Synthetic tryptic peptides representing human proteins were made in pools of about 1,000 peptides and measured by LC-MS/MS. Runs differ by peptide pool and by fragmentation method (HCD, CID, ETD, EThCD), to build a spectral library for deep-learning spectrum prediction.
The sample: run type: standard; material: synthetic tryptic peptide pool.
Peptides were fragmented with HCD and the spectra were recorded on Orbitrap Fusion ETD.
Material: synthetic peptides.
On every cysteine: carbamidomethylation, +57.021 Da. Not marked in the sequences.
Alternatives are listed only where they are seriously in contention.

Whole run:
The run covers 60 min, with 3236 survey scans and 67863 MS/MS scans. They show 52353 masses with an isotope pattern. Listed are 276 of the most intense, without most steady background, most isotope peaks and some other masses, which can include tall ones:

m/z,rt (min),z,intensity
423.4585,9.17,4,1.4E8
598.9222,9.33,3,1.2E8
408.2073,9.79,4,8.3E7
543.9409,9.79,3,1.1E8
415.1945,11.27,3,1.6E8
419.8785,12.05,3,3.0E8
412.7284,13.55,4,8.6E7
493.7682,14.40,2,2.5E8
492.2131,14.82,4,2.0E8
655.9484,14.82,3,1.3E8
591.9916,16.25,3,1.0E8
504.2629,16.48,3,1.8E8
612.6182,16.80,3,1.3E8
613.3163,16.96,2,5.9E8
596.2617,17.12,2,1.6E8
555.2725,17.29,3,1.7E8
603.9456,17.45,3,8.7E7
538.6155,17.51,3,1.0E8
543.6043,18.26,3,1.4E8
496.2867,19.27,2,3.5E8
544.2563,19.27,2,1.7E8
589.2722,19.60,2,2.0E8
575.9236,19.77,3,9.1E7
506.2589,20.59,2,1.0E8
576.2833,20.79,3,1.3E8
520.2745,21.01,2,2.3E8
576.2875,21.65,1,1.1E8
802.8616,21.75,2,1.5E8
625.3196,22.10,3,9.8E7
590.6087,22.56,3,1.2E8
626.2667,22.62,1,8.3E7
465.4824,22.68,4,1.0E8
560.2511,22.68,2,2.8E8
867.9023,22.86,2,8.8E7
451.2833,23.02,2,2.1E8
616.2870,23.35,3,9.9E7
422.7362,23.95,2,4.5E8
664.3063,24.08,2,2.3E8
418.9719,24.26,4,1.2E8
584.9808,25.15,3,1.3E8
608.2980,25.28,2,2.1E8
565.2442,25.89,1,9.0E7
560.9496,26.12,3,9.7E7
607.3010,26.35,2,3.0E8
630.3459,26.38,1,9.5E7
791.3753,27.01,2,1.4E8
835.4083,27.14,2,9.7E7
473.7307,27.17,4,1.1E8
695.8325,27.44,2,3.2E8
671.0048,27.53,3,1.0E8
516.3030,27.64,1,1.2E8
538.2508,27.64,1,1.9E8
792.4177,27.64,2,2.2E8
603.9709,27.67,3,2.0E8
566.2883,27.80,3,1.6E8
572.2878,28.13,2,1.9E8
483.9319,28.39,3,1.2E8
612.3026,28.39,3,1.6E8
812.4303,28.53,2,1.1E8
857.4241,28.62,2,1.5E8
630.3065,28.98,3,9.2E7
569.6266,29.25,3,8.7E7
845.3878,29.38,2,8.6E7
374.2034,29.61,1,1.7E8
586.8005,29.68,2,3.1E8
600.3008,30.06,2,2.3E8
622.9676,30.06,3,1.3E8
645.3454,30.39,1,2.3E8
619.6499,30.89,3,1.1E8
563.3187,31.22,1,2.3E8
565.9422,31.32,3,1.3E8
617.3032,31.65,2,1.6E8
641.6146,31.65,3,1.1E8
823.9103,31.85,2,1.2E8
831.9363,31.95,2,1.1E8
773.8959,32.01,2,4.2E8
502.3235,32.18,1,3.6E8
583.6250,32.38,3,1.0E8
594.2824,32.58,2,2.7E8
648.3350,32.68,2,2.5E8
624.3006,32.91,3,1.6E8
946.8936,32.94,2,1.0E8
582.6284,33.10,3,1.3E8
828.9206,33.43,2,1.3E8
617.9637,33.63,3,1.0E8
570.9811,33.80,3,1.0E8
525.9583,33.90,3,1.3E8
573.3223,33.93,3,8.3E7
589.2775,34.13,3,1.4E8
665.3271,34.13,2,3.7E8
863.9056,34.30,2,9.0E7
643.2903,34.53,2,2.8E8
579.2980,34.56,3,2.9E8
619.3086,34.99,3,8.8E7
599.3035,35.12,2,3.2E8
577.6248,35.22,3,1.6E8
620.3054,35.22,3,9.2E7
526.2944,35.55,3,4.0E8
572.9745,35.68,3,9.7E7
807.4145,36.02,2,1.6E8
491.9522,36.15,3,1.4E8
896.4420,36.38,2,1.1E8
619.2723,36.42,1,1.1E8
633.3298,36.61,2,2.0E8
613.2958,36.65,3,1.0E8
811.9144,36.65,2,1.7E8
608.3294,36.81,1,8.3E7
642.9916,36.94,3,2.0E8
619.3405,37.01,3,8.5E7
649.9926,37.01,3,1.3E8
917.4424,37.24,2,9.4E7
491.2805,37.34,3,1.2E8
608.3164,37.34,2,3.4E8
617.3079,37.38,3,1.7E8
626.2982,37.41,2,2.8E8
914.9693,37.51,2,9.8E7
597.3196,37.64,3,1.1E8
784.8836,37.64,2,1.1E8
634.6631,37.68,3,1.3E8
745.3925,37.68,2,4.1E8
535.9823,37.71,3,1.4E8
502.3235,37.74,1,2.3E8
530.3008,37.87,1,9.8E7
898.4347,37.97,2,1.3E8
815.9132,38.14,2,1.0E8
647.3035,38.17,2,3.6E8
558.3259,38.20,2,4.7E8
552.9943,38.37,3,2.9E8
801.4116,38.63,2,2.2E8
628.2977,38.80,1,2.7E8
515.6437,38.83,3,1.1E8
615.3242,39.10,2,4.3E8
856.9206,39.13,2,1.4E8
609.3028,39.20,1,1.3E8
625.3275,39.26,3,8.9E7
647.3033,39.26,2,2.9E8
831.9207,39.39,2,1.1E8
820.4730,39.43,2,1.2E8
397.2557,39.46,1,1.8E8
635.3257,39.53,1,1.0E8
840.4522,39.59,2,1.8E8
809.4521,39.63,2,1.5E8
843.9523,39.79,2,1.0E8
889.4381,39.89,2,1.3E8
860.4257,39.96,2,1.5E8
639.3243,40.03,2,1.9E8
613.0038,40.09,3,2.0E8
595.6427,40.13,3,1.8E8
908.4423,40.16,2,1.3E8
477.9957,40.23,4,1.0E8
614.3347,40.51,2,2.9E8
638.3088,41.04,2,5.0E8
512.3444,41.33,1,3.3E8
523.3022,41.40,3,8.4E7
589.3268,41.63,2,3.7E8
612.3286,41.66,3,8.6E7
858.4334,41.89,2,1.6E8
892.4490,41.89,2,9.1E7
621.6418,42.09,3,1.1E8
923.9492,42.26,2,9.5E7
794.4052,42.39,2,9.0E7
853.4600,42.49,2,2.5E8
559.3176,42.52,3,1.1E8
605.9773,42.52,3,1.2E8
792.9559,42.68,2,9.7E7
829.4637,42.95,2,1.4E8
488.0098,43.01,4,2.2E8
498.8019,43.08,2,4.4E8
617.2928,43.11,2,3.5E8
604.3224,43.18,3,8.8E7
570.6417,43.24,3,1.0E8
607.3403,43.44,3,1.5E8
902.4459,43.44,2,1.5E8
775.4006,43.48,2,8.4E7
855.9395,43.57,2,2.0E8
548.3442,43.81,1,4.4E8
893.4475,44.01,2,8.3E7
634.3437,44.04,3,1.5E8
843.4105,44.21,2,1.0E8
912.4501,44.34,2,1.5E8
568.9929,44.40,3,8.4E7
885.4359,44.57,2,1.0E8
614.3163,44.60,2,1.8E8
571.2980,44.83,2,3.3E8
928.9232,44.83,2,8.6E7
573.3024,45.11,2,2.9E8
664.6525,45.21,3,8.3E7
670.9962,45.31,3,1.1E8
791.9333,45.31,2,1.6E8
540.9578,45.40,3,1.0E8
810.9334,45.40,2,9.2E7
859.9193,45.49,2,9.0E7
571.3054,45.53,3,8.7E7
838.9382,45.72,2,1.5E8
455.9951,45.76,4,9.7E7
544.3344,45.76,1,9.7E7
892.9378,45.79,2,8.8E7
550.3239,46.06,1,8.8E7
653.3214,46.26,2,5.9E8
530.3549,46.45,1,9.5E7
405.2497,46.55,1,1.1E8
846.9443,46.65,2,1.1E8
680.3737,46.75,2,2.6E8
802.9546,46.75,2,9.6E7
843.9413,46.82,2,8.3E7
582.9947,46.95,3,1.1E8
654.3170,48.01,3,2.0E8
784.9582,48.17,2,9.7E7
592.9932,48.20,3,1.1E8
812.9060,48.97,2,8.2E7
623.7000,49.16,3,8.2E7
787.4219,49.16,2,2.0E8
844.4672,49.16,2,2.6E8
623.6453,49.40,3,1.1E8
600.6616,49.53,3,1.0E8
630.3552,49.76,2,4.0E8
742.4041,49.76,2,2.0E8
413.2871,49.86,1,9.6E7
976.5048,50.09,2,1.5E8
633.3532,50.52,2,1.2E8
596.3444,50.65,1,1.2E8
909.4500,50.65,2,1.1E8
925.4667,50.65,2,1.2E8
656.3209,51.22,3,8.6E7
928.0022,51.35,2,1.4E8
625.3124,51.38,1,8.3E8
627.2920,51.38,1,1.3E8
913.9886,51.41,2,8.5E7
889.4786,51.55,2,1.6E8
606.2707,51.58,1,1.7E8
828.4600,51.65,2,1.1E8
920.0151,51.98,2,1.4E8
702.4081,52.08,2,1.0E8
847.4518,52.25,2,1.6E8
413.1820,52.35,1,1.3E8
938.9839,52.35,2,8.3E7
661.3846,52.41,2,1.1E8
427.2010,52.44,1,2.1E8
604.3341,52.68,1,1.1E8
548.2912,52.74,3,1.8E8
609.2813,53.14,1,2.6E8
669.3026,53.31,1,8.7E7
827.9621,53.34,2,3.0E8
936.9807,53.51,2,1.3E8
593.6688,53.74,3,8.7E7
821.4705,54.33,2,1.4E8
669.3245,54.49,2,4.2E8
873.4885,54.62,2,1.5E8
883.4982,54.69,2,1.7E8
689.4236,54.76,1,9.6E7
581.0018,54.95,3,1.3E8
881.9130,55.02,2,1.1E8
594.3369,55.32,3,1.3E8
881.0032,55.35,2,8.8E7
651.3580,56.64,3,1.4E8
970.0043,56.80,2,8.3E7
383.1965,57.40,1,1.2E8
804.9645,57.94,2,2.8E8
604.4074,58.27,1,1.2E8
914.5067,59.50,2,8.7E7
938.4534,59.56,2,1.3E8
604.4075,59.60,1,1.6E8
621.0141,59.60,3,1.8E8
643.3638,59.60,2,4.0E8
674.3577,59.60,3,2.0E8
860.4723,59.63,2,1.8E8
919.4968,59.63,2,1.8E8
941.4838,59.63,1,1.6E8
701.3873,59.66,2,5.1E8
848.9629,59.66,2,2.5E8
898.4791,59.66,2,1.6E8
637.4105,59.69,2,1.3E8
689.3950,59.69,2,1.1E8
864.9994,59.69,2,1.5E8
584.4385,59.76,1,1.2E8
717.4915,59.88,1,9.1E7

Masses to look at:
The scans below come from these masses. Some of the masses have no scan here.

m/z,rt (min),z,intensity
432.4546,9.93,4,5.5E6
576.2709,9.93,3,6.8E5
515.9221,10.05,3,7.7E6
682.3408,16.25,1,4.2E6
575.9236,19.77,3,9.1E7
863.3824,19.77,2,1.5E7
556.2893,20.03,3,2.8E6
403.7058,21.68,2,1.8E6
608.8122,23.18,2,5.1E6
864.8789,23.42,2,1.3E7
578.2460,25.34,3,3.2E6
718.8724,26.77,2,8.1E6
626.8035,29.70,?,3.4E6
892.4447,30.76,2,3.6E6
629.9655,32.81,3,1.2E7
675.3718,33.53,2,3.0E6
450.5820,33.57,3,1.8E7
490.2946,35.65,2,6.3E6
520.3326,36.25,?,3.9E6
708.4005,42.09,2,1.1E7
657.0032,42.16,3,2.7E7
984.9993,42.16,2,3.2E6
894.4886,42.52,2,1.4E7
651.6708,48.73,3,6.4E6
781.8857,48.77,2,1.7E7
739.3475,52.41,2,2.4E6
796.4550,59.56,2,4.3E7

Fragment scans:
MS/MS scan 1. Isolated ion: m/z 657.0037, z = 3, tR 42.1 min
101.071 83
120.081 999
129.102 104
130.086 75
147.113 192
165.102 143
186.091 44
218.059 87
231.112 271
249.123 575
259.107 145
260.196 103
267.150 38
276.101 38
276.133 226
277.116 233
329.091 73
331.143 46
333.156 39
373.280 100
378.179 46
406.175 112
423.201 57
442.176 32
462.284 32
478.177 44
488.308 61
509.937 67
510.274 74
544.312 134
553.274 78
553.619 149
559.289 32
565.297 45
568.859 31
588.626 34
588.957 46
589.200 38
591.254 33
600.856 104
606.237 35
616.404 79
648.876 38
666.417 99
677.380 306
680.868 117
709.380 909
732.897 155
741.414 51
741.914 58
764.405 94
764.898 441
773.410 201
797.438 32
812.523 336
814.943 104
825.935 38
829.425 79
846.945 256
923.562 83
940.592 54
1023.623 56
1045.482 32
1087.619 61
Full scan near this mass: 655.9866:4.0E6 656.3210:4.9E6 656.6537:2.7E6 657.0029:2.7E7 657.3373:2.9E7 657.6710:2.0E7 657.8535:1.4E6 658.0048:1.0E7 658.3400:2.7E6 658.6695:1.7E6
Matches: {"EFFQGCIM(ox)QPVKDLLK": "firm, 99%"}
What each peak is: 147.113: y1, 260.196: y2, 373.280: y3, 488.308: y4, 616.404: y5, 812.523: y7, 1087.619: y9, 544.312: y9++, 600.856: y10++, 680.868: y11++, 709.380: y12++, 773.410: y13++, 846.945: y14++, 277.116: b2, 129.102: y1-H2O, 130.086: y1-NH3, 923.562: y8-NH3, 462.284: y8-NH3++, 1023.623: y9-CH4SO, 568.859: y10-CH4SO++, 648.876: y11-CH4SO++, 677.380: y12-CH4SO++, 741.414: y13-CH4SO++, 764.405: y13-H2O++, 764.898: y13-NH3++, 814.943: y14-CH4SO++, 259.107: b2-H2O, 406.175: b3-H2O, 591.254: b5-H2O, 249.123: a2, 186.091: internal QG, 218.059: internal GC, 276.101: internal M(ox)Q, 276.133: internal FQ, 331.143: internal GCI, 333.156: internal FQG, 423.201: internal FFQ, 478.177: internal GCIM(ox), 666.417: internal PVKDLL, 101.071: Imm-Q, 120.081: Imm-F, 741.914: y13-CH4SO++ isotope

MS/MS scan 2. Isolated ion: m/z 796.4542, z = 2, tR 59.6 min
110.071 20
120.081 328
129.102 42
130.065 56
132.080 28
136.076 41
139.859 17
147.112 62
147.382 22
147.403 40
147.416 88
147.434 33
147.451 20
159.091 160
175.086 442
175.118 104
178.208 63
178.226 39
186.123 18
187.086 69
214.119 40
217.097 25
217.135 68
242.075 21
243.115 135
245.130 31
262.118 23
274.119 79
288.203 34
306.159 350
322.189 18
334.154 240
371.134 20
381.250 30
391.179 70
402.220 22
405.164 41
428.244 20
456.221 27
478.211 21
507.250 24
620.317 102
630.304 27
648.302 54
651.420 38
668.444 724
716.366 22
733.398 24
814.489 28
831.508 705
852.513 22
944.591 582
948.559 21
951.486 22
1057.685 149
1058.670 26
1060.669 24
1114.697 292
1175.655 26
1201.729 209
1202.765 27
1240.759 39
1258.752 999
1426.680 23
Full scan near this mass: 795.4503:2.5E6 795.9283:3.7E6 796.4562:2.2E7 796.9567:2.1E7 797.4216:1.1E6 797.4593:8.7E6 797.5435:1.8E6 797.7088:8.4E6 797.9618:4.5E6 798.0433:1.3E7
Matches: {"FWGSGLLYPVALLR": "firm, 99%"}
What each peak is: 175.118: y1, 288.203: y2, 668.444: y6, 831.508: y7, 944.591: y8, 1057.685: y9, 1114.697: y10, 1201.729: y11, 1258.752: y12, 334.154: b2, 391.179: b3, 478.211: b4, 651.420: y6-NH3, 814.489: y7-NH3, 630.304: b6-H2O, 306.159: a2, 381.250: internal PVAL, 120.081: Imm-F, 136.076: Imm-Y, 159.091: Imm-W

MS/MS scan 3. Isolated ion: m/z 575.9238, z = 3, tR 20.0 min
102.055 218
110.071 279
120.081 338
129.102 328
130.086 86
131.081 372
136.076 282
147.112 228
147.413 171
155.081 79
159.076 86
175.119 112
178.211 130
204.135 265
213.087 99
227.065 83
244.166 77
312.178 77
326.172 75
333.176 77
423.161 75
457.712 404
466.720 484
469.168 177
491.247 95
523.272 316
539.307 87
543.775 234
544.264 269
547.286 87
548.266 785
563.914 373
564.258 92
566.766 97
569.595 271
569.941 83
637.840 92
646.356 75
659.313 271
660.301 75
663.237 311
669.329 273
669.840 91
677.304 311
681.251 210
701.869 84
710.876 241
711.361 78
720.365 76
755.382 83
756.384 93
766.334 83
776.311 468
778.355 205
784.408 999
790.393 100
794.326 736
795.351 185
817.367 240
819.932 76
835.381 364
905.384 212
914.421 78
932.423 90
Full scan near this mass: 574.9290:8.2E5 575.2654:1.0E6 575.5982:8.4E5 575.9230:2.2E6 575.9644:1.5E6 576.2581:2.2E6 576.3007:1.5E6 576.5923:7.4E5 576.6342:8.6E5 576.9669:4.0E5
Matches: {"EDSHPDLPGTEGGTEGK": "firm, 99%"}
What each peak is: 147.112: y1, 204.135: y2, 333.176: y3, 491.247: y5, 548.266: y6, 677.304: y7, 778.355: y8, 835.381: y9, 932.423: y10, 466.720: y10++, 523.272: y11++, 469.168: b4, 681.251: b6, 794.326: b7, 129.102: y1-H2O, 130.086: y1-NH3, 817.367: y9-H2O, 914.421: y10-H2O, 457.712: y10-H2O++, 227.065: b2-H2O, 663.237: b6-H2O, 776.311: b7-H2O, 102.055: a1, 766.334: a7, 131.081: internal GT-CO, 155.081: internal PG, 159.076: internal GT, 213.087: internal PD, 326.172: internal PDL, 110.071: Imm-H

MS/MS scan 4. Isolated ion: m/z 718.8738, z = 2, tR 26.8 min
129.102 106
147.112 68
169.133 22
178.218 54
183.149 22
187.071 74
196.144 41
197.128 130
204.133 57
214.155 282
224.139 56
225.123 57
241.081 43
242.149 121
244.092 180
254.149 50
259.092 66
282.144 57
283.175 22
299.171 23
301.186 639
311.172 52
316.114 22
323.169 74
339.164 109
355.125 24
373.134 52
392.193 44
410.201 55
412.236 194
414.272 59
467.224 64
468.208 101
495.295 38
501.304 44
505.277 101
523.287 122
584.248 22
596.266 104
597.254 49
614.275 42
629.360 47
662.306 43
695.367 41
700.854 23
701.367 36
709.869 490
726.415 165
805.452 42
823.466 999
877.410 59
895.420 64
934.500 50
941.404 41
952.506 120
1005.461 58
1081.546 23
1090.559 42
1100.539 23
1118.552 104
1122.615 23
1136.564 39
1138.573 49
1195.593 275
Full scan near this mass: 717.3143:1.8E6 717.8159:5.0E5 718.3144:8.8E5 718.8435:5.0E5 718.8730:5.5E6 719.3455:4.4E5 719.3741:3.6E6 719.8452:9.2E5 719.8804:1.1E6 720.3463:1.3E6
Matches: {"QLGGEEPPGASLPGK": "firm, 99%"}
What each peak is: 147.112: y1, 204.133: y2, 301.186: y3, 414.272: y4, 501.304: y5, 629.360: y7, 726.415: y8, 823.466: y9, 412.236: y9++, 952.506: y10, 1081.546: y11, 1138.573: y12, 1195.593: y13, 242.149: b2, 299.171: b3, 614.275: b6, 1136.564: b12, 129.102: y1-H2O, 283.175: y3-H2O, 805.452: y9-H2O, 934.500: y10-H2O, 224.139: b2-H2O, 225.123: b2-NH3, 282.144: b3-NH3, 339.164: b4-NH3, 467.224: b5-H2O, 468.208: b5-NH3, 596.266: b6-H2O, 597.254: b6-NH3, 1005.461: b11-H2O, 1118.552: b12-H2O, 214.155: a2, 709.869: prec-H2O++, 187.071: internal GE, 241.081: internal EE-H2O, 244.092: internal GGE, 259.092: internal EE, 316.114: internal GEE, 323.169: internal PPGA, 373.134: internal GGEE, 410.201: internal PPGAS, 523.287: internal PPGASL

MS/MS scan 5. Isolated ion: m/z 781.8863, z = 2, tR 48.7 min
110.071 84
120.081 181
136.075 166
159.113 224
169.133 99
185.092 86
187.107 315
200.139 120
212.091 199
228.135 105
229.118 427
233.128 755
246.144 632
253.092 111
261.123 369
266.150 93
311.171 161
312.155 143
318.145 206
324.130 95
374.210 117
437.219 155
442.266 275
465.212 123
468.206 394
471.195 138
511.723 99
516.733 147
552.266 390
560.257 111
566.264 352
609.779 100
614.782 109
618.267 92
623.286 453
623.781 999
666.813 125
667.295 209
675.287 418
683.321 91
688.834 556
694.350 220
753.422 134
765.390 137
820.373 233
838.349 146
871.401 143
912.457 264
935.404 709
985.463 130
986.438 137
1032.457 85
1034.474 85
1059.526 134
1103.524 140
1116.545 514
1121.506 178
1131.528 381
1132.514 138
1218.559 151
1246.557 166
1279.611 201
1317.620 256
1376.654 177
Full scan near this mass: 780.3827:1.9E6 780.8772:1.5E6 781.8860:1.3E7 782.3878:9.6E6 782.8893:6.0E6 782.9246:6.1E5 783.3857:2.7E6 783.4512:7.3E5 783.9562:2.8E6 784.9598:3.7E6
Matches: {"VSPYGFFAHDPVNL": "firm, 99%"}
What each peak is: 246.144: y2, 442.266: y4, 694.350: y6, 765.390: y7, 912.457: y8, 1059.526: y9, 1116.545: y10, 1279.611: y11, 1376.654: y12, 688.834: y12++, 187.107: b2, 1121.506: b10, 1218.559: b11, 609.779: b11++, 1317.620: b12, 228.135: y2-H2O, 229.118: y2-NH3, 266.150: b3-H2O, 159.113: a2, 311.171: internal PVN, 312.155: internal DPV, 318.145: internal PYG, 324.130: internal AHD, 465.212: internal PYGF, 471.195: internal FAHD, 683.321: internal PYGFFA, 110.071: Imm-H, 120.081: Imm-F, 136.075: Imm-Y

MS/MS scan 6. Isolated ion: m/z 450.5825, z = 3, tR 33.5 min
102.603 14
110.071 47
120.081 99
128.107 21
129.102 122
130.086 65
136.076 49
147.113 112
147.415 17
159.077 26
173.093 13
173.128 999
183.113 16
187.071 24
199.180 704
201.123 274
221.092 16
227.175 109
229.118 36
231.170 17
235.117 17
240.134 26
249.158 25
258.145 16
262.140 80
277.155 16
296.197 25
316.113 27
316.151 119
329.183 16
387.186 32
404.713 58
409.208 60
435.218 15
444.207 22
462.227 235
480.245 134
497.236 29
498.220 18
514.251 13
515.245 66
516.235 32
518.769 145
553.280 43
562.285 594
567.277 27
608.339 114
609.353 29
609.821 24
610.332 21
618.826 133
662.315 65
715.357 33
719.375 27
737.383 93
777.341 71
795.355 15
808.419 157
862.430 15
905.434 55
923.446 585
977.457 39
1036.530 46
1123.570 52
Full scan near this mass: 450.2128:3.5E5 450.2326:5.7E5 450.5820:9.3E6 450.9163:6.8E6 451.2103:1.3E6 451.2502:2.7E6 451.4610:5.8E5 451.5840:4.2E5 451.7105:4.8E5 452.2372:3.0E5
Matches: {"IISIDAEKAFDK": "firm, 99%"}
What each peak is: 147.113: y1, 262.140: y2, 409.208: y3, 480.245: y4, 608.339: y5, 737.383: y6, 808.419: y7, 404.713: y7++, 923.446: y8, 462.227: y8++, 1036.530: y9, 518.769: y9++, 1123.570: y10, 562.285: y10++, 618.826: y11++, 227.175: b2, 129.102: y1-H2O, 130.086: y1-NH3, 719.375: y6-H2O, 905.434: y8-H2O, 553.280: y10-H2O++, 609.821: y11-H2O++, 296.197: b3-H2O, 199.180: a2, 159.077: internal DA-CO, 173.128: internal IS-CO, 183.113: internal IS-H2O, 187.071: internal DA, 201.123: internal IS, 229.118: internal ID, 240.134: internal EK-H2O, 258.145: internal EK, 316.113: internal DAE, 316.151: internal SID, 329.183: internal AEK, 387.186: internal SIDA, 444.207: internal DAEK, 120.081: Imm-F, 609.353: y5 isotope, 610.332: y11-H2O++ isotope

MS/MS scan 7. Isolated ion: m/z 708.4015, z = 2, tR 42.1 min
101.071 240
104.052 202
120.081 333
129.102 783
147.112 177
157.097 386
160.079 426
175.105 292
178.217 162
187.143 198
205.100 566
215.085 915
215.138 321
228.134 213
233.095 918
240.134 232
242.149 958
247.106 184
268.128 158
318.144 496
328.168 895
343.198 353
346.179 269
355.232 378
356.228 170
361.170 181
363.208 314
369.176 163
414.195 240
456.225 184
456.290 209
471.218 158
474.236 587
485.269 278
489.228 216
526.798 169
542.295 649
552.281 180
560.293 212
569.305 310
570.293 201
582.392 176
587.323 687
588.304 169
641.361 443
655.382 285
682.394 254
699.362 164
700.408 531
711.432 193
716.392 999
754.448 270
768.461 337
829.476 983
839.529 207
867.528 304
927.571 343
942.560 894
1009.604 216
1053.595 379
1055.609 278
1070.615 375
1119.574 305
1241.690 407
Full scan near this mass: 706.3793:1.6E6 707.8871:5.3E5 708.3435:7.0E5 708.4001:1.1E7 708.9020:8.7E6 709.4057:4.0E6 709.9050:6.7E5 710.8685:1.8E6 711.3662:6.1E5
Matches: {"MTLQLIKVQEGVG": "firm, 99%"}
What each peak is: 175.105: y2, 361.170: y4, 489.228: y5, 588.304: y6, 716.392: y7, 829.476: y8, 942.560: y9, 1070.615: y10, 233.095: b2, 346.179: b3, 474.236: b4, 587.323: b5, 700.408: b6, 927.571: b8, 1055.609: b9, 1241.690: b11, 157.097: y2-H2O, 471.218: y5-H2O, 699.362: y7-NH3, 1053.595: y10-NH3, 215.085: b2-H2O, 328.168: b3-H2O, 456.225: b4-H2O, 569.305: b5-H2O, 570.293: b5-NH3, 682.394: b6-H2O, 205.100: a2, 187.143: internal TL-CO, 215.138: internal TL, 228.134: internal VQ, 242.149: internal LQ, 343.198: internal TLQ, 355.232: internal LQL, 356.228: internal KVQ, 414.195: internal VQEG, 485.269: internal KVQE, 101.071: Imm-Q, 104.052: Imm-M

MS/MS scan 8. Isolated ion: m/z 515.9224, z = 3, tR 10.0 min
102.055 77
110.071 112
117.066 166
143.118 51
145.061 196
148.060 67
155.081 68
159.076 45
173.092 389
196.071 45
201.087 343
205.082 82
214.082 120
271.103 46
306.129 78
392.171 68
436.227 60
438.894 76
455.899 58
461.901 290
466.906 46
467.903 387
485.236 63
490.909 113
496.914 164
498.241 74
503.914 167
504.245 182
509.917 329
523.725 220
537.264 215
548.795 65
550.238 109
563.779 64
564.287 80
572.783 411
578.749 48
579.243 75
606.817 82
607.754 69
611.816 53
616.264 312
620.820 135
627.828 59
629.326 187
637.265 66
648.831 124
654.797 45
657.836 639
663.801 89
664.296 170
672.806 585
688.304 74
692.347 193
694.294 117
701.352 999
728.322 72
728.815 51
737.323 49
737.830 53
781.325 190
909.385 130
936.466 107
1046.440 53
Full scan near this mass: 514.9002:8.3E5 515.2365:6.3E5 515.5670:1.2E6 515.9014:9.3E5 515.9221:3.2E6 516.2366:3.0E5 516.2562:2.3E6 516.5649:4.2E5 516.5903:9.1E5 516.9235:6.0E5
Matches: {"GSSGLAHHRLSHTGE": "firm, 99%"}
What each peak is: 148.060: y1, 205.082: y2, 306.129: y3, 936.466: y8, 537.264: y9++, 572.783: y10++, 629.326: y11++, 657.836: y12++, 438.894: y12+++, 701.352: y13++, 467.903: y13+++, 496.914: y14+++, 145.061: b2, 620.820: b12++, 563.779: y10-H2O++, 648.831: y12-H2O++, 692.347: y13-H2O++, 214.082: b3-H2O, 271.103: b4-H2O, 611.816: b12-H2O++, 117.066: a2, 509.917: prec-H2O+++, 159.076: internal TG, 102.055: Imm-E, 110.071: Imm-H, 564.287: y10-H2O++ isotope

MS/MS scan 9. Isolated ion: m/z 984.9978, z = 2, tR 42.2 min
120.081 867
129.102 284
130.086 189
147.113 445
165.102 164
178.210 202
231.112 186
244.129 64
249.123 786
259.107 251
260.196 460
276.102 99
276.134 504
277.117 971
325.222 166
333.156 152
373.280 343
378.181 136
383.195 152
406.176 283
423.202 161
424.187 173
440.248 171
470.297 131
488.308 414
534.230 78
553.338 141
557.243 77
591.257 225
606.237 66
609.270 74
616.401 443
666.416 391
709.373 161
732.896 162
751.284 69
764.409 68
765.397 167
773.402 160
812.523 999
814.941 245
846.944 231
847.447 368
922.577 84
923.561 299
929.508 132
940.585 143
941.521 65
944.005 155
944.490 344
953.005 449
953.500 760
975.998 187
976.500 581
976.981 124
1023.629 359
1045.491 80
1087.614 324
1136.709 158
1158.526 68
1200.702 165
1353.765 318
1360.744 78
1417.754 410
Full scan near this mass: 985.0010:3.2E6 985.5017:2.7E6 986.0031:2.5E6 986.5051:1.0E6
Same neutral mass as scan 1, at another charge and at about the same time. Shared peaks include that scan's y3, y4, y5, y7, y9, y12++, y13++ and y14++.
Matches: {"EFFQGCIM(ox)QPVKDLLK": "firm, 99%"}
What each peak is: 147.113: y1, 260.196: y2, 373.280: y3, 488.308: y4, 616.401: y5, 812.523: y7, 940.585: y8, 1087.614: y9, 1200.702: y10, 1360.744: y11, 1417.754: y12, 709.373: y12++, 773.402: y13++, 846.944: y14++, 277.117: b2, 424.187: b3, 609.270: b5, 129.102: y1-H2O, 130.086: y1-NH3, 470.297: y4-H2O, 922.577: y8-H2O, 923.561: y8-NH3, 1023.629: y9-CH4SO, 1136.709: y10-CH4SO, 1353.765: y12-CH4SO, 764.409: y13-H2O++, 814.941: y14-CH4SO++, 259.107: b2-H2O, 406.176: b3-H2O, 534.230: b4-H2O, 591.257: b5-H2O, 751.284: b6-H2O, 249.123: a2, 953.005: prec-CH4SO++, 975.998: prec-H2O++, 244.129: internal KD, 276.102: internal M(ox)Q, 276.134: internal FQ, 325.222: internal PVK, 333.156: internal FQG, 423.202: internal FFQ, 440.248: internal PVKD, 553.338: internal PVKDL, 666.416: internal PVKDLL, 120.081: Imm-F, 847.447: y14++ isotope, 953.500: prec-CH4SO++ isotope

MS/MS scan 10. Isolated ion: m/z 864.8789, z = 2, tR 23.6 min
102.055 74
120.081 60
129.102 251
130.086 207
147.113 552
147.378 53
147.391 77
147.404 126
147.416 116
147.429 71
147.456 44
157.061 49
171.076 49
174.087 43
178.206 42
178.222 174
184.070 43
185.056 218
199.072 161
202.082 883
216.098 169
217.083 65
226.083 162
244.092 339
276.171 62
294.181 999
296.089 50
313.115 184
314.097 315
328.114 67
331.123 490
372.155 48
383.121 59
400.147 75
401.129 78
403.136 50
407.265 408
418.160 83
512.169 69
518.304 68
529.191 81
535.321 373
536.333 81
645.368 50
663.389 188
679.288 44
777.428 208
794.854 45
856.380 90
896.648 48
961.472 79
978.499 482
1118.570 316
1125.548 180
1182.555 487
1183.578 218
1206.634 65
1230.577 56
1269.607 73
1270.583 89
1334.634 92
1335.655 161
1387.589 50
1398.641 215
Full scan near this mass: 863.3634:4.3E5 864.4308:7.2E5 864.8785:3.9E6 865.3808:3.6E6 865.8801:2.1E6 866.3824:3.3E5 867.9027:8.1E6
Matches: {"NESEGSM(ox)NSNQQLFK": "firm, 98%"}
What each peak is: 147.113: y1, 294.181: y2, 407.265: y3, 535.321: y4, 663.389: y5, 777.428: y6, 978.499: y8, 1125.548: y9, 1269.607: y11, 1398.641: y12, 244.092: b2, 331.123: b3, 129.102: y1-H2O, 130.086: y1-NH3, 276.171: y2-H2O, 518.304: y4-NH3, 961.472: y8-NH3, 1334.634: y12-CH4SO, 226.083: b2-H2O, 313.115: b3-H2O, 314.097: b3-NH3, 216.098: a2, 856.380: prec-NH3++, 174.087: internal NS-CO, 184.070: internal NS-H2O, 199.072: internal ES-H2O, 202.082: internal NS, 217.083: internal ES, 102.055: Imm-E, 120.081: Imm-F, 536.333: y4 isotope

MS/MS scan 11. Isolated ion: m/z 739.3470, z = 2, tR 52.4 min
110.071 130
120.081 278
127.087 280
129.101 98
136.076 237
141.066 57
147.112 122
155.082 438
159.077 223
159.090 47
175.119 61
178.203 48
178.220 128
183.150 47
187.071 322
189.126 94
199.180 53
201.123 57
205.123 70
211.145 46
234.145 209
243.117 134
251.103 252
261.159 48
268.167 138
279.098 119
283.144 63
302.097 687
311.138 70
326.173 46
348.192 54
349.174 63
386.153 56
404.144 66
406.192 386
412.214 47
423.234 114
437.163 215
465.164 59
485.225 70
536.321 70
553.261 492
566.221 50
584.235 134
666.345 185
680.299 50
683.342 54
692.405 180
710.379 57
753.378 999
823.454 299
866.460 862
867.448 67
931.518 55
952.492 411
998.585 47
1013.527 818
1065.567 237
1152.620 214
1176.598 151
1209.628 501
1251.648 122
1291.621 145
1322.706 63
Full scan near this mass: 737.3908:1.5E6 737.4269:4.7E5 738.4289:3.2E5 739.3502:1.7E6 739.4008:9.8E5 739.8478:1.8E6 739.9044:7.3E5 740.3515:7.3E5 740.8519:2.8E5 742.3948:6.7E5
Matches: {"GEDYFLSLFGDSK": "firm, 99%"}
What each peak is: 147.112: y1, 234.145: y2, 349.174: y3, 406.192: y4, 553.261: y5, 666.345: y6, 753.378: y7, 866.460: y8, 1013.527: y9, 1176.598: y10, 1291.621: y11, 187.071: b2, 302.097: b3, 465.164: b4, 129.101: y1-H2O, 159.077: a2, 437.163: a4, 201.123: internal LS, 251.103: internal DY-CO, 261.159: internal FL, 279.098: internal DY, 283.144: internal YF-CO, 311.138: internal YF, 348.192: internal FLS, 120.081: Imm-F, 136.076: Imm-Y

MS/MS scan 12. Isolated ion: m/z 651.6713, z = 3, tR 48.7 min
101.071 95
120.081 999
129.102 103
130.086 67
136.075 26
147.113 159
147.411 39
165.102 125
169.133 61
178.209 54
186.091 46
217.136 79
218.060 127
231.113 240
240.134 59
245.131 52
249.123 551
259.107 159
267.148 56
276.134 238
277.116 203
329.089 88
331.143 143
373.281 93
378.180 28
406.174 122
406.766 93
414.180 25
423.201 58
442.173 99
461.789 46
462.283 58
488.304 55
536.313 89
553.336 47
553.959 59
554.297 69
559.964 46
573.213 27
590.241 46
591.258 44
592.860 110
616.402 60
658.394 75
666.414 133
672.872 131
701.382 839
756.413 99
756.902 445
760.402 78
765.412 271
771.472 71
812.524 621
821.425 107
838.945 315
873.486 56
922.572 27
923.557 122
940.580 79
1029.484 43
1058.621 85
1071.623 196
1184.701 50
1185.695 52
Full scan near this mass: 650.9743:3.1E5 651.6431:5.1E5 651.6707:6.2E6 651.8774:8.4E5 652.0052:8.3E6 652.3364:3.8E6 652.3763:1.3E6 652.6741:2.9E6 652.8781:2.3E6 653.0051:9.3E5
Against scan 9, this peptide measures about 15.99 Da lighter. The peaks in common include scan 9's b2, y1, y3, y4, y5, y7 and y8. Moved by the same mass, divided by the ion's charge: that scan's y9 to 1071.623, y10 to 1184.701, y12++ to 701.382, y13++ to 765.412, y14++ to 838.945.
Matches: {"EFFQGCIMQPVKDLLK": "firm, 99%"}
What each peak is: 147.113: y1, 373.281: y3, 488.304: y4, 616.402: y5, 812.524: y7, 406.766: y7++, 940.580: y8, 1071.623: y9, 536.313: y9++, 1184.701: y10, 592.860: y10++, 672.872: y11++, 701.382: y12++, 765.412: y13++, 838.945: y14++, 277.116: b2, 129.102: y1-H2O, 130.086: y1-NH3, 922.572: y8-H2O, 923.557: y8-NH3, 461.789: y8-H2O++, 462.283: y8-NH3++, 756.413: y13-H2O++, 756.902: y13-NH3++, 259.107: b2-H2O, 406.174: b3-H2O, 591.258: b5-H2O, 249.123: a2, 186.091: internal QG, 217.136: internal IM-CO, 218.060: internal GC, 245.131: internal IM, 276.134: internal FQ, 331.143: internal GCI, 423.201: internal FFQ, 553.336: internal PVKDL, 666.414: internal PVKDLL, 101.071: Imm-Q, 120.081: Imm-F, 1185.695: y10 isotope

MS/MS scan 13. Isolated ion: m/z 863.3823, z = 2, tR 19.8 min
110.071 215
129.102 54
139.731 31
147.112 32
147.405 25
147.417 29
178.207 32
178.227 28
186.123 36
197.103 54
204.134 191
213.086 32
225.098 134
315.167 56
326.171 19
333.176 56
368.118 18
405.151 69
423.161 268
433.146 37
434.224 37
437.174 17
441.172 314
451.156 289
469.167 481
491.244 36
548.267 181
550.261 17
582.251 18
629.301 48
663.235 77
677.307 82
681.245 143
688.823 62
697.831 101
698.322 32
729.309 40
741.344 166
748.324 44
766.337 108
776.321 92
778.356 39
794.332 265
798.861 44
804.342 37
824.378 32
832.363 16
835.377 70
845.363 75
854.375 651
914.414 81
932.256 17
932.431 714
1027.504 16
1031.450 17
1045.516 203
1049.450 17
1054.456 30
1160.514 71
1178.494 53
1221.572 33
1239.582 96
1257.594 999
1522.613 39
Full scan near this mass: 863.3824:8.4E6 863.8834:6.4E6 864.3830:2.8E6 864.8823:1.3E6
The same neutral mass as scan 3, in a different charge state and at about the same time. Shared peaks include scan 3's y2, y3, y5, y6, y7, y8, y9 and y10.
Matches: {"EDSHPDLPGTEGGTEGK": "firm, 99%"}
What each peak is: 147.112: y1, 204.134: y2, 333.176: y3, 434.224: y4, 491.244: y5, 548.267: y6, 677.307: y7, 778.356: y8, 835.377: y9, 932.431: y10, 1045.516: y11, 1257.594: y13, 629.301: y13++, 697.831: y14++, 741.344: y15++, 798.861: y16++, 469.167: b4, 681.245: b6, 794.332: b7, 1049.450: b10, 1178.494: b11, 1522.613: b15, 129.102: y1-H2O, 186.123: y2-H2O, 315.167: y3-H2O, 914.414: y10-H2O, 1027.504: y11-H2O, 1239.582: y13-H2O, 688.823: y14-H2O++, 451.156: b4-H2O, 663.235: b6-H2O, 776.321: b7-H2O, 1031.450: b10-H2O, 441.172: a4, 766.337: a7, 854.375: prec-H2O++, 197.103: internal SH-CO, 213.086: internal PD, 225.098: internal SH, 326.171: internal PDL, 437.174: internal DSHP, 110.071: Imm-H, 698.322: y14++ isotope

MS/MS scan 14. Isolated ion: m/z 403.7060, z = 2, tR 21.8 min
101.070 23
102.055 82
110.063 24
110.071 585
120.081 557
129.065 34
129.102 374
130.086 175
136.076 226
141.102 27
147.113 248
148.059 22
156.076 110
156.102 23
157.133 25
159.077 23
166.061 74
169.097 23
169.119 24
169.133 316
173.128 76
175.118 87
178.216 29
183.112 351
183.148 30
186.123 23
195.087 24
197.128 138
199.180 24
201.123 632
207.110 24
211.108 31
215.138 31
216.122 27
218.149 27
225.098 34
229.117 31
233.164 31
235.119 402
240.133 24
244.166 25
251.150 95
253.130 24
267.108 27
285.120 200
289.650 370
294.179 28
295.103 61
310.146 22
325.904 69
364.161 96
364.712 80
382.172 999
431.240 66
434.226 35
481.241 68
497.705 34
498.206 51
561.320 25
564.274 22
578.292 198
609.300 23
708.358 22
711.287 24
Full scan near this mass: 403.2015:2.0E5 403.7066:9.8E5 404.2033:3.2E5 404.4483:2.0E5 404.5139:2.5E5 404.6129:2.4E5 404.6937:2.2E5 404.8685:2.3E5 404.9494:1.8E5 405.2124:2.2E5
Matches: {"EVPVPHE": "firm, 99%"}
What each peak is: 148.059: y1, 285.120: y2, 382.172: y3, 481.241: y4, 578.292: y5, 289.650: y5++, 229.117: b2, 267.108: y2-H2O, 364.161: y3-H2O, 211.108: b2-H2O, 102.055: a1, 201.123: a2, 169.133: internal VP-CO, 197.128: internal VP, 235.119: internal PH, 294.179: internal PVP, 431.240: internal PVPH, 110.071: Imm-H

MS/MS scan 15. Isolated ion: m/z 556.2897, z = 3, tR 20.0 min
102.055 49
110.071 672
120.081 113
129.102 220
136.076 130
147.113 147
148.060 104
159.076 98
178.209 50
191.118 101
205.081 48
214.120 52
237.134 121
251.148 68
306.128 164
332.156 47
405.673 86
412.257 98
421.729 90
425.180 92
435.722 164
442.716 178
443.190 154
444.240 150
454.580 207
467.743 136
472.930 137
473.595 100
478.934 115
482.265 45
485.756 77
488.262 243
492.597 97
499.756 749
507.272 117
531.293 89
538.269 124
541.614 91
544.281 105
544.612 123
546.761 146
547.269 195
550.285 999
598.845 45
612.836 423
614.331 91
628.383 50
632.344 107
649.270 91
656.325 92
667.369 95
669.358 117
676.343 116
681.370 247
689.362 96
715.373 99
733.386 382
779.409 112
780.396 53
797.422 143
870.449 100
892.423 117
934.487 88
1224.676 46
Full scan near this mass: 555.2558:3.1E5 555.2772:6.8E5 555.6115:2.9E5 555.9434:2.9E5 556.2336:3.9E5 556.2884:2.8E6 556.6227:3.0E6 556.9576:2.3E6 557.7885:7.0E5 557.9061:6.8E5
Matches: {"RSSSLTTHQIIHTGE": "firm, 99%"}
What each peak is: 148.060: y1, 205.081: y2, 306.128: y3, 443.190: y4, 669.358: y6, 797.422: y7, 934.487: y8, 467.743: y8++, 531.293: b5, 632.344: b6, 733.386: b7, 870.449: b8, 435.722: b8++, 499.756: b9++, 1224.676: b11, 612.836: b11++, 681.370: b12++, 425.180: y4-H2O, 538.269: y5-H2O, 779.409: y7-H2O, 780.396: y7-NH3, 614.331: b6-H2O, 715.373: b7-H2O, 550.285: prec-H2O+++, 159.076: internal TG, 251.148: internal IH, 102.055: Imm-E, 110.071: Imm-H

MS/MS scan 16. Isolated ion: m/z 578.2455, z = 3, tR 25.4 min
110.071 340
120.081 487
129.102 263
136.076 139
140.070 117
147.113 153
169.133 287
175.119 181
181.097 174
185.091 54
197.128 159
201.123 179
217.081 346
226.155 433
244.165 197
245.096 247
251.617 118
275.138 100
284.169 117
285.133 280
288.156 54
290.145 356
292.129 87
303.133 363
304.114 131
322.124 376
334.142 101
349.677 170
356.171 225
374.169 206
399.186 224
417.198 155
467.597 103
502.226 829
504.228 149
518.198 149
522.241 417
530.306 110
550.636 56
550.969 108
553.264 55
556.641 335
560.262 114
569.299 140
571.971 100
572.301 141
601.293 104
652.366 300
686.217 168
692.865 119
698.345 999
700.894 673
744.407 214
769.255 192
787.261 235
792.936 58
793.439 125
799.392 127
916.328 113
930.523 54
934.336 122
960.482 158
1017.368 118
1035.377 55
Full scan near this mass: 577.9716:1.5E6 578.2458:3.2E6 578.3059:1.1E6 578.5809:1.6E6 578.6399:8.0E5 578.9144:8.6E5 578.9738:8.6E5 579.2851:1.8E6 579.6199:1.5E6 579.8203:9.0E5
Matches: {"DSHCGETFTPVPDDR": "firm, 99%"}
What each peak is: 175.119: y1, 290.145: y2, 502.226: y4, 251.617: y4++, 601.293: y5, 698.345: y6, 349.677: y6++, 799.392: y7, 686.217: b6, 787.261: b7, 934.336: b8, 1035.377: b9, 518.198: b9++, 769.255: b7-H2O, 916.328: b8-H2O, 1017.368: b9-H2O, 110.071: Imm-H, 120.081: Imm-F

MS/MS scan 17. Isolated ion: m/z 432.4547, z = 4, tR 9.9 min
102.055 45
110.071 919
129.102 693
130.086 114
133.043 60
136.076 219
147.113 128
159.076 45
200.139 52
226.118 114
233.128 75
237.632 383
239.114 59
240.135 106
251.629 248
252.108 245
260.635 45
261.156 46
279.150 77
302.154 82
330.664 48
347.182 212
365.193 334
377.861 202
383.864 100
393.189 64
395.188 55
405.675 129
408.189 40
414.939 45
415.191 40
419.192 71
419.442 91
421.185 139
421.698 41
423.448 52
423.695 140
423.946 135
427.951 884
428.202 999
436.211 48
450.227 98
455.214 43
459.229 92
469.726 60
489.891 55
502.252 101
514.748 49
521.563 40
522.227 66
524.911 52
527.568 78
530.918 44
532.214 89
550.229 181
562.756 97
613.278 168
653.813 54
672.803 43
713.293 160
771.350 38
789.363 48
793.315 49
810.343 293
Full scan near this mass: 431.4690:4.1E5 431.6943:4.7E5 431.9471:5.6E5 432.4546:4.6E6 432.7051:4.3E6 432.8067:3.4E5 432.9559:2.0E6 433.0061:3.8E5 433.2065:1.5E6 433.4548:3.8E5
Matches: {"HNIHTGEKPYECNK": "firm, 99%"}
What each peak is: 147.113: y1, 261.156: y2, 421.185: y3, 550.229: y4, 713.293: y5, 810.343: y6, 405.675: y6++, 469.726: y7++, 562.756: y9++, 613.278: y10++, 252.108: b2, 365.193: b3, 502.252: b4, 251.629: b4++, 302.154: b5++, 330.664: b6++, 789.363: b7, 395.188: b7++, 459.229: b8++, 653.813: b11++, 436.211: b11+++, 527.568: b13+++, 129.102: y1-H2O, 130.086: y1-NH3, 532.214: y4-H2O, 793.315: y6-NH3, 672.803: y11-H2O++, 347.182: b3-H2O, 771.350: b7-H2O, 450.227: b8-H2O++, 427.951: prec-H2O++++, 428.202: prec-NH3++++, 159.076: internal TG, 239.114: internal HT, 102.055: Imm-E, 110.071: Imm-H, 133.043: Imm-C(cam), 136.076: Imm-Y

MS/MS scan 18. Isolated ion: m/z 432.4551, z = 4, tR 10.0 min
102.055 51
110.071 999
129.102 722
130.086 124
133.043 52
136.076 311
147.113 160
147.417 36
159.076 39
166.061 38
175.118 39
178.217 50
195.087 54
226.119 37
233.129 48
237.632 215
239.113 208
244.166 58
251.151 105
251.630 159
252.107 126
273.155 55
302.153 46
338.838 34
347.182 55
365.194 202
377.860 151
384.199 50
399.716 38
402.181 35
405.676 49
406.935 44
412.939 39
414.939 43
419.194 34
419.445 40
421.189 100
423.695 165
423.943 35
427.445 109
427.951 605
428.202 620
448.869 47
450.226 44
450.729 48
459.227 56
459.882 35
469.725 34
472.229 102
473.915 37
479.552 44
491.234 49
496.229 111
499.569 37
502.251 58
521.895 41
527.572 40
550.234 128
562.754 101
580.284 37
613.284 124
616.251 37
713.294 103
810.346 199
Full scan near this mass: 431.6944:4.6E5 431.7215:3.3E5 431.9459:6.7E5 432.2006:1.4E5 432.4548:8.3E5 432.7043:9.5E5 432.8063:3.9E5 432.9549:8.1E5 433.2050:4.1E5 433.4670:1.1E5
The same precursor as scan 17 and at about the same time. Recurring here: scan 17's y3, y4, y5, y6, y6++, y7++, y9++ and y10++.
Matches: {"HNIHTGEKPYECNK": "firm, 99%"}
What each peak is: 147.113: y1, 421.189: y3, 550.234: y4, 713.294: y5, 810.346: y6, 405.676: y6++, 469.725: y7++, 562.754: y9++, 613.284: y10++, 252.107: b2, 365.194: b3, 502.251: b4, 251.630: b4++, 302.153: b5++, 459.227: b8++, 338.838: b9+++, 527.572: b13+++, 129.102: y1-H2O, 130.086: y1-NH3, 347.182: b3-H2O, 450.226: b8-H2O++, 450.729: b8-NH3++, 580.284: b10-H2O++, 427.951: prec-H2O++++, 428.202: prec-NH3++++, 159.076: internal TG, 239.113: internal HT, 251.151: internal IH, 102.055: Imm-E, 110.071: Imm-H, 133.043: Imm-C(cam), 136.076: Imm-Y

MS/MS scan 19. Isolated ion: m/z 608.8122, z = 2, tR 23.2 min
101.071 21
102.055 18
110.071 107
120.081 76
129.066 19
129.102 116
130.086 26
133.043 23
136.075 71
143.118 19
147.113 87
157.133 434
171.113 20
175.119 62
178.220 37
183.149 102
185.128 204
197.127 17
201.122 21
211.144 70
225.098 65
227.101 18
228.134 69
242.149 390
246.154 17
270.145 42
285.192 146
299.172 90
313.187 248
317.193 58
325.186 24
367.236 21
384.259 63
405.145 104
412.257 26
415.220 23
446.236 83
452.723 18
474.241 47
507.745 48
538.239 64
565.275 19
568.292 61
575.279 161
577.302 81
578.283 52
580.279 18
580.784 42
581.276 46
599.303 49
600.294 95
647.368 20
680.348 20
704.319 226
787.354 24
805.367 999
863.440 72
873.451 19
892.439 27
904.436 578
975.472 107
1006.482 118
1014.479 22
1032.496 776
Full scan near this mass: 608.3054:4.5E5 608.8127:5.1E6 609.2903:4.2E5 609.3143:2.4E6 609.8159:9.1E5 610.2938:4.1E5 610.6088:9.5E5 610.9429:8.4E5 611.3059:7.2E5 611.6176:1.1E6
Matches: {"ALGAVTEEEAAR": "firm, 99%"}
What each peak is: 175.119: y1, 246.154: y2, 317.193: y3, 446.236: y4, 575.279: y5, 704.319: y6, 805.367: y7, 904.436: y8, 452.723: y8++, 975.472: y9, 1032.496: y10, 185.128: b2, 242.149: b3, 313.187: b4, 412.257: b5, 787.354: y7-H2O, 1014.479: y10-H2O, 507.745: y10-H2O++, 157.133: a2, 285.192: a4, 384.259: a5, 600.294: prec-NH3++, 101.071: internal GA-CO, 129.066: internal GA, 143.118: internal LG-CO, 171.113: internal LG, 201.122: internal VT, 228.134: internal GAV, 102.055: Imm-E

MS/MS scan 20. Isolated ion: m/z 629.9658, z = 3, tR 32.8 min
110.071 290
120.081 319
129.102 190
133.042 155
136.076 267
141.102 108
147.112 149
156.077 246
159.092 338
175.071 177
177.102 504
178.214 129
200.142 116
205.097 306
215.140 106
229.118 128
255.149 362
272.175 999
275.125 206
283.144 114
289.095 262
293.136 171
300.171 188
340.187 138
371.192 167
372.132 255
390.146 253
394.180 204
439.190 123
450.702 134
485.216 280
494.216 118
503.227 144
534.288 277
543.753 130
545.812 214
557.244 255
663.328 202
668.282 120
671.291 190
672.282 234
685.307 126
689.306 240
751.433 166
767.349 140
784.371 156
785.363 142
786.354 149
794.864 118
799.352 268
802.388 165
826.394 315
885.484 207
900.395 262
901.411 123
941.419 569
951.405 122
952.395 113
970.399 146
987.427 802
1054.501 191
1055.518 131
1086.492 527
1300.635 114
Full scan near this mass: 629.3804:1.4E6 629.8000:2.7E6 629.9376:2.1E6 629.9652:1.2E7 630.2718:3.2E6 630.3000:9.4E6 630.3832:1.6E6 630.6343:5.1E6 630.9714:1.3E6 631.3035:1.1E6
Matches: {"WICQTIVSTNQYTHH": "firm, 99%"}
What each peak is: 156.077: y1, 293.136: y2, 394.180: y3, 557.244: y4, 685.307: y5, 799.352: y6, 900.395: y7, 450.702: y7++, 987.427: y8, 494.216: y8++, 1086.492: y9, 543.753: y9++, 1300.635: y11, 794.864: y13++, 300.171: b2, 689.306: b5, 802.388: b6, 275.125: y2-H2O, 668.282: y5-NH3, 970.399: y8-NH3, 485.216: y8-H2O++, 786.354: y13-NH3++, 671.291: b5-H2O, 672.282: b5-NH3, 784.371: b6-H2O, 785.363: b6-NH3, 272.175: a2, 215.140: internal TI, 289.095: internal CQ, 372.132: internal CQT-H2O, 390.146: internal CQT, 503.227: internal ICQT, 110.071: Imm-H, 133.042: Imm-C(cam), 136.076: Imm-Y, 159.092: Imm-W, 901.411: y7 isotope

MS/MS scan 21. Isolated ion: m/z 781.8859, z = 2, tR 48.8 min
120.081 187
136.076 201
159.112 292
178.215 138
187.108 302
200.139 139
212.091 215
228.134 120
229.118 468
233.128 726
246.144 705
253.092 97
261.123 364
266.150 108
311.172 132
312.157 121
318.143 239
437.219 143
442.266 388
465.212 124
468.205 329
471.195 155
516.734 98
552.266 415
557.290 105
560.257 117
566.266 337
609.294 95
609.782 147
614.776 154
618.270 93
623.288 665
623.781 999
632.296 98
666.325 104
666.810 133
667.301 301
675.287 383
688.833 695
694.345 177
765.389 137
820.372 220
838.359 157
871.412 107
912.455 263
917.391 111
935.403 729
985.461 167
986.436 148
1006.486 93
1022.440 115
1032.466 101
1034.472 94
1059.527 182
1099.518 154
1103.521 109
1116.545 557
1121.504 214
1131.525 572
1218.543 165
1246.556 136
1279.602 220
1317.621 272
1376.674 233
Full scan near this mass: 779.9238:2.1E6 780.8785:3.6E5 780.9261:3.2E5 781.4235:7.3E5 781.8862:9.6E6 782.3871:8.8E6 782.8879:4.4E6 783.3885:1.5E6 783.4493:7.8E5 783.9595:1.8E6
Same precursor as scan 5 and at about the same time. Recurring here: scan 5's y6, y7, y8, y9, y10, y11, y12 and y12++.
Matches: {"VSPYGFFAHDPVNL": "firm, 99%"}
What each peak is: 246.144: y2, 442.266: y4, 557.290: y5, 694.345: y6, 765.389: y7, 912.455: y8, 1059.527: y9, 1116.545: y10, 1279.602: y11, 1376.674: y12, 688.833: y12++, 187.108: b2, 1006.486: b9, 1121.504: b10, 1218.543: b11, 609.782: b11++, 1317.621: b12, 228.134: y2-H2O, 229.118: y2-NH3, 1099.518: y10-NH3, 266.150: b3-H2O, 159.112: a2, 233.128: internal PY-CO, 253.092: internal HD, 261.123: internal PY, 311.172: internal PVN, 312.157: internal DPV, 318.143: internal PYG, 465.212: internal PYGF, 471.195: internal FAHD, 120.081: Imm-F, 136.076: Imm-Y

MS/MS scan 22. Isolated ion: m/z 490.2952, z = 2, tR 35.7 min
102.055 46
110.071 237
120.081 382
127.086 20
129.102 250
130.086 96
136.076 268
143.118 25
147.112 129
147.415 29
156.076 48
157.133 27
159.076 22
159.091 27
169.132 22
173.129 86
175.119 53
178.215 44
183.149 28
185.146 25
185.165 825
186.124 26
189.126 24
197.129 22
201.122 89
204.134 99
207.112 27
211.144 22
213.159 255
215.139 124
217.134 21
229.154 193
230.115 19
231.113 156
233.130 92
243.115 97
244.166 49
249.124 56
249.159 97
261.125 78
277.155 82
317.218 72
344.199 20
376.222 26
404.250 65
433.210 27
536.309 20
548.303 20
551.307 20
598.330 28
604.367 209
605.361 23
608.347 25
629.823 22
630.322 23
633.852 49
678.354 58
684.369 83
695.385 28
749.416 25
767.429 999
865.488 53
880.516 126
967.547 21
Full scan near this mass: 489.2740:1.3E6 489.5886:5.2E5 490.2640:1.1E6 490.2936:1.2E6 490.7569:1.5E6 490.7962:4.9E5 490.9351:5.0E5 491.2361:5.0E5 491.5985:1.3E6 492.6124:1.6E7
Matches: {"VIYLSSLGK": "firm, 99%"}
What each peak is: 147.112: y1, 204.134: y2, 317.218: y3, 404.250: y4, 604.367: y6, 767.429: y7, 880.516: y8, 213.159: b2, 376.222: b3, 129.102: y1-H2O, 130.086: y1-NH3, 186.124: y2-H2O, 749.416: y7-H2O, 185.165: a2, 173.129: internal LS-CO, 201.122: internal LS, 249.159: internal IY-CO, 277.155: internal IY, 136.076: Imm-Y, 605.361: y6 isotope

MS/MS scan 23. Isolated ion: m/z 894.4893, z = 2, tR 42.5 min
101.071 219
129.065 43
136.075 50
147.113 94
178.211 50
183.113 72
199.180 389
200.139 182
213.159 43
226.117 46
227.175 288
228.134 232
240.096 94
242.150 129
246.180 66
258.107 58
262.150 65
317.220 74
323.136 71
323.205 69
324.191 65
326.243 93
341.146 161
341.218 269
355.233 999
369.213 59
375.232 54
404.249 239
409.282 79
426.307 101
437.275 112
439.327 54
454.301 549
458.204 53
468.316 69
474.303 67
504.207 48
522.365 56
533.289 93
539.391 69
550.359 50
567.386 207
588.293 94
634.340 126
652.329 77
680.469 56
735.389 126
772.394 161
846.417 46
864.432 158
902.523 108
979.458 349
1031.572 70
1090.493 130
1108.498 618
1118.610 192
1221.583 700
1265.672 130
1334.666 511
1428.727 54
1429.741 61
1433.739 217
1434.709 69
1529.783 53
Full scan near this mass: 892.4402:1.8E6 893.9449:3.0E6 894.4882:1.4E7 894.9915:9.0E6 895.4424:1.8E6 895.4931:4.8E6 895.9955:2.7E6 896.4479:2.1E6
Matches: {"LIQVLLEDETTESAVK": "firm, 99%"}
What each peak is: 147.113: y1, 246.180: y2, 317.220: y3, 404.249: y4, 533.289: y5, 634.340: y6, 735.389: y7, 864.432: y8, 979.458: y9, 1108.498: y10, 1221.583: y11, 1334.666: y12, 1433.739: y13, 227.175: b2, 355.233: b3, 454.301: b4, 567.386: b5, 680.469: b6, 846.417: y8-H2O, 1090.493: y10-H2O, 772.394: y14-H2O++, 437.275: b4-NH3, 550.359: b5-NH3, 199.180: a2, 426.307: a4, 539.391: a5, 200.139: internal QV-CO, 213.159: internal VL, 228.134: internal QV, 242.150: internal IQ, 326.243: internal VLL, 341.218: internal IQV, 101.071: Imm-Q

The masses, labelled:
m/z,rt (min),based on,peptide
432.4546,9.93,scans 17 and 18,HNIHTGEKPYECNK
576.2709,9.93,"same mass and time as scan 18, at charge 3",HNIHTGEKPYECNK
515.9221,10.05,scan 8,GSSGLAHHRLSHTGE
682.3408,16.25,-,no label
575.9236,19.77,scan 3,EDSHPDLPGTEGGTEGK
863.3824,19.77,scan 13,EDSHPDLPGTEGGTEGK
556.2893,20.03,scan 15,RSSSLTTHQIIHTGE
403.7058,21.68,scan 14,EVPVPHE
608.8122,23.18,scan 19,ALGAVTEEEAAR
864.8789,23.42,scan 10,NESEGSM(ox)NSNQQLFK
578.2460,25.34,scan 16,DSHCGETFTPVPDDR
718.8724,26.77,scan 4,QLGGEEPPGASLPGK
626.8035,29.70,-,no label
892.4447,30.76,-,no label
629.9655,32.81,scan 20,WICQTIVSTNQYTHH
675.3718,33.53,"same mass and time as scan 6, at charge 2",IISIDAEKAFDK
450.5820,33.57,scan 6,IISIDAEKAFDK
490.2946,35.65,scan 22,VIYLSSLGK
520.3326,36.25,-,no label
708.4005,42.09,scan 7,MTLQLIKVQEGVG
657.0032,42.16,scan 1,EFFQGCIM(ox)QPVKDLLK
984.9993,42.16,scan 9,EFFQGCIM(ox)QPVKDLLK
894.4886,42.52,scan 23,LIQVLLEDETTESAVK
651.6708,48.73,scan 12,EFFQGCIMQPVKDLLK
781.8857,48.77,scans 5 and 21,VSPYGFFAHDPVNL
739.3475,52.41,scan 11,GEDYFLSLFGDSK
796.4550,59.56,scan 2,FWGSGLLYPVALLR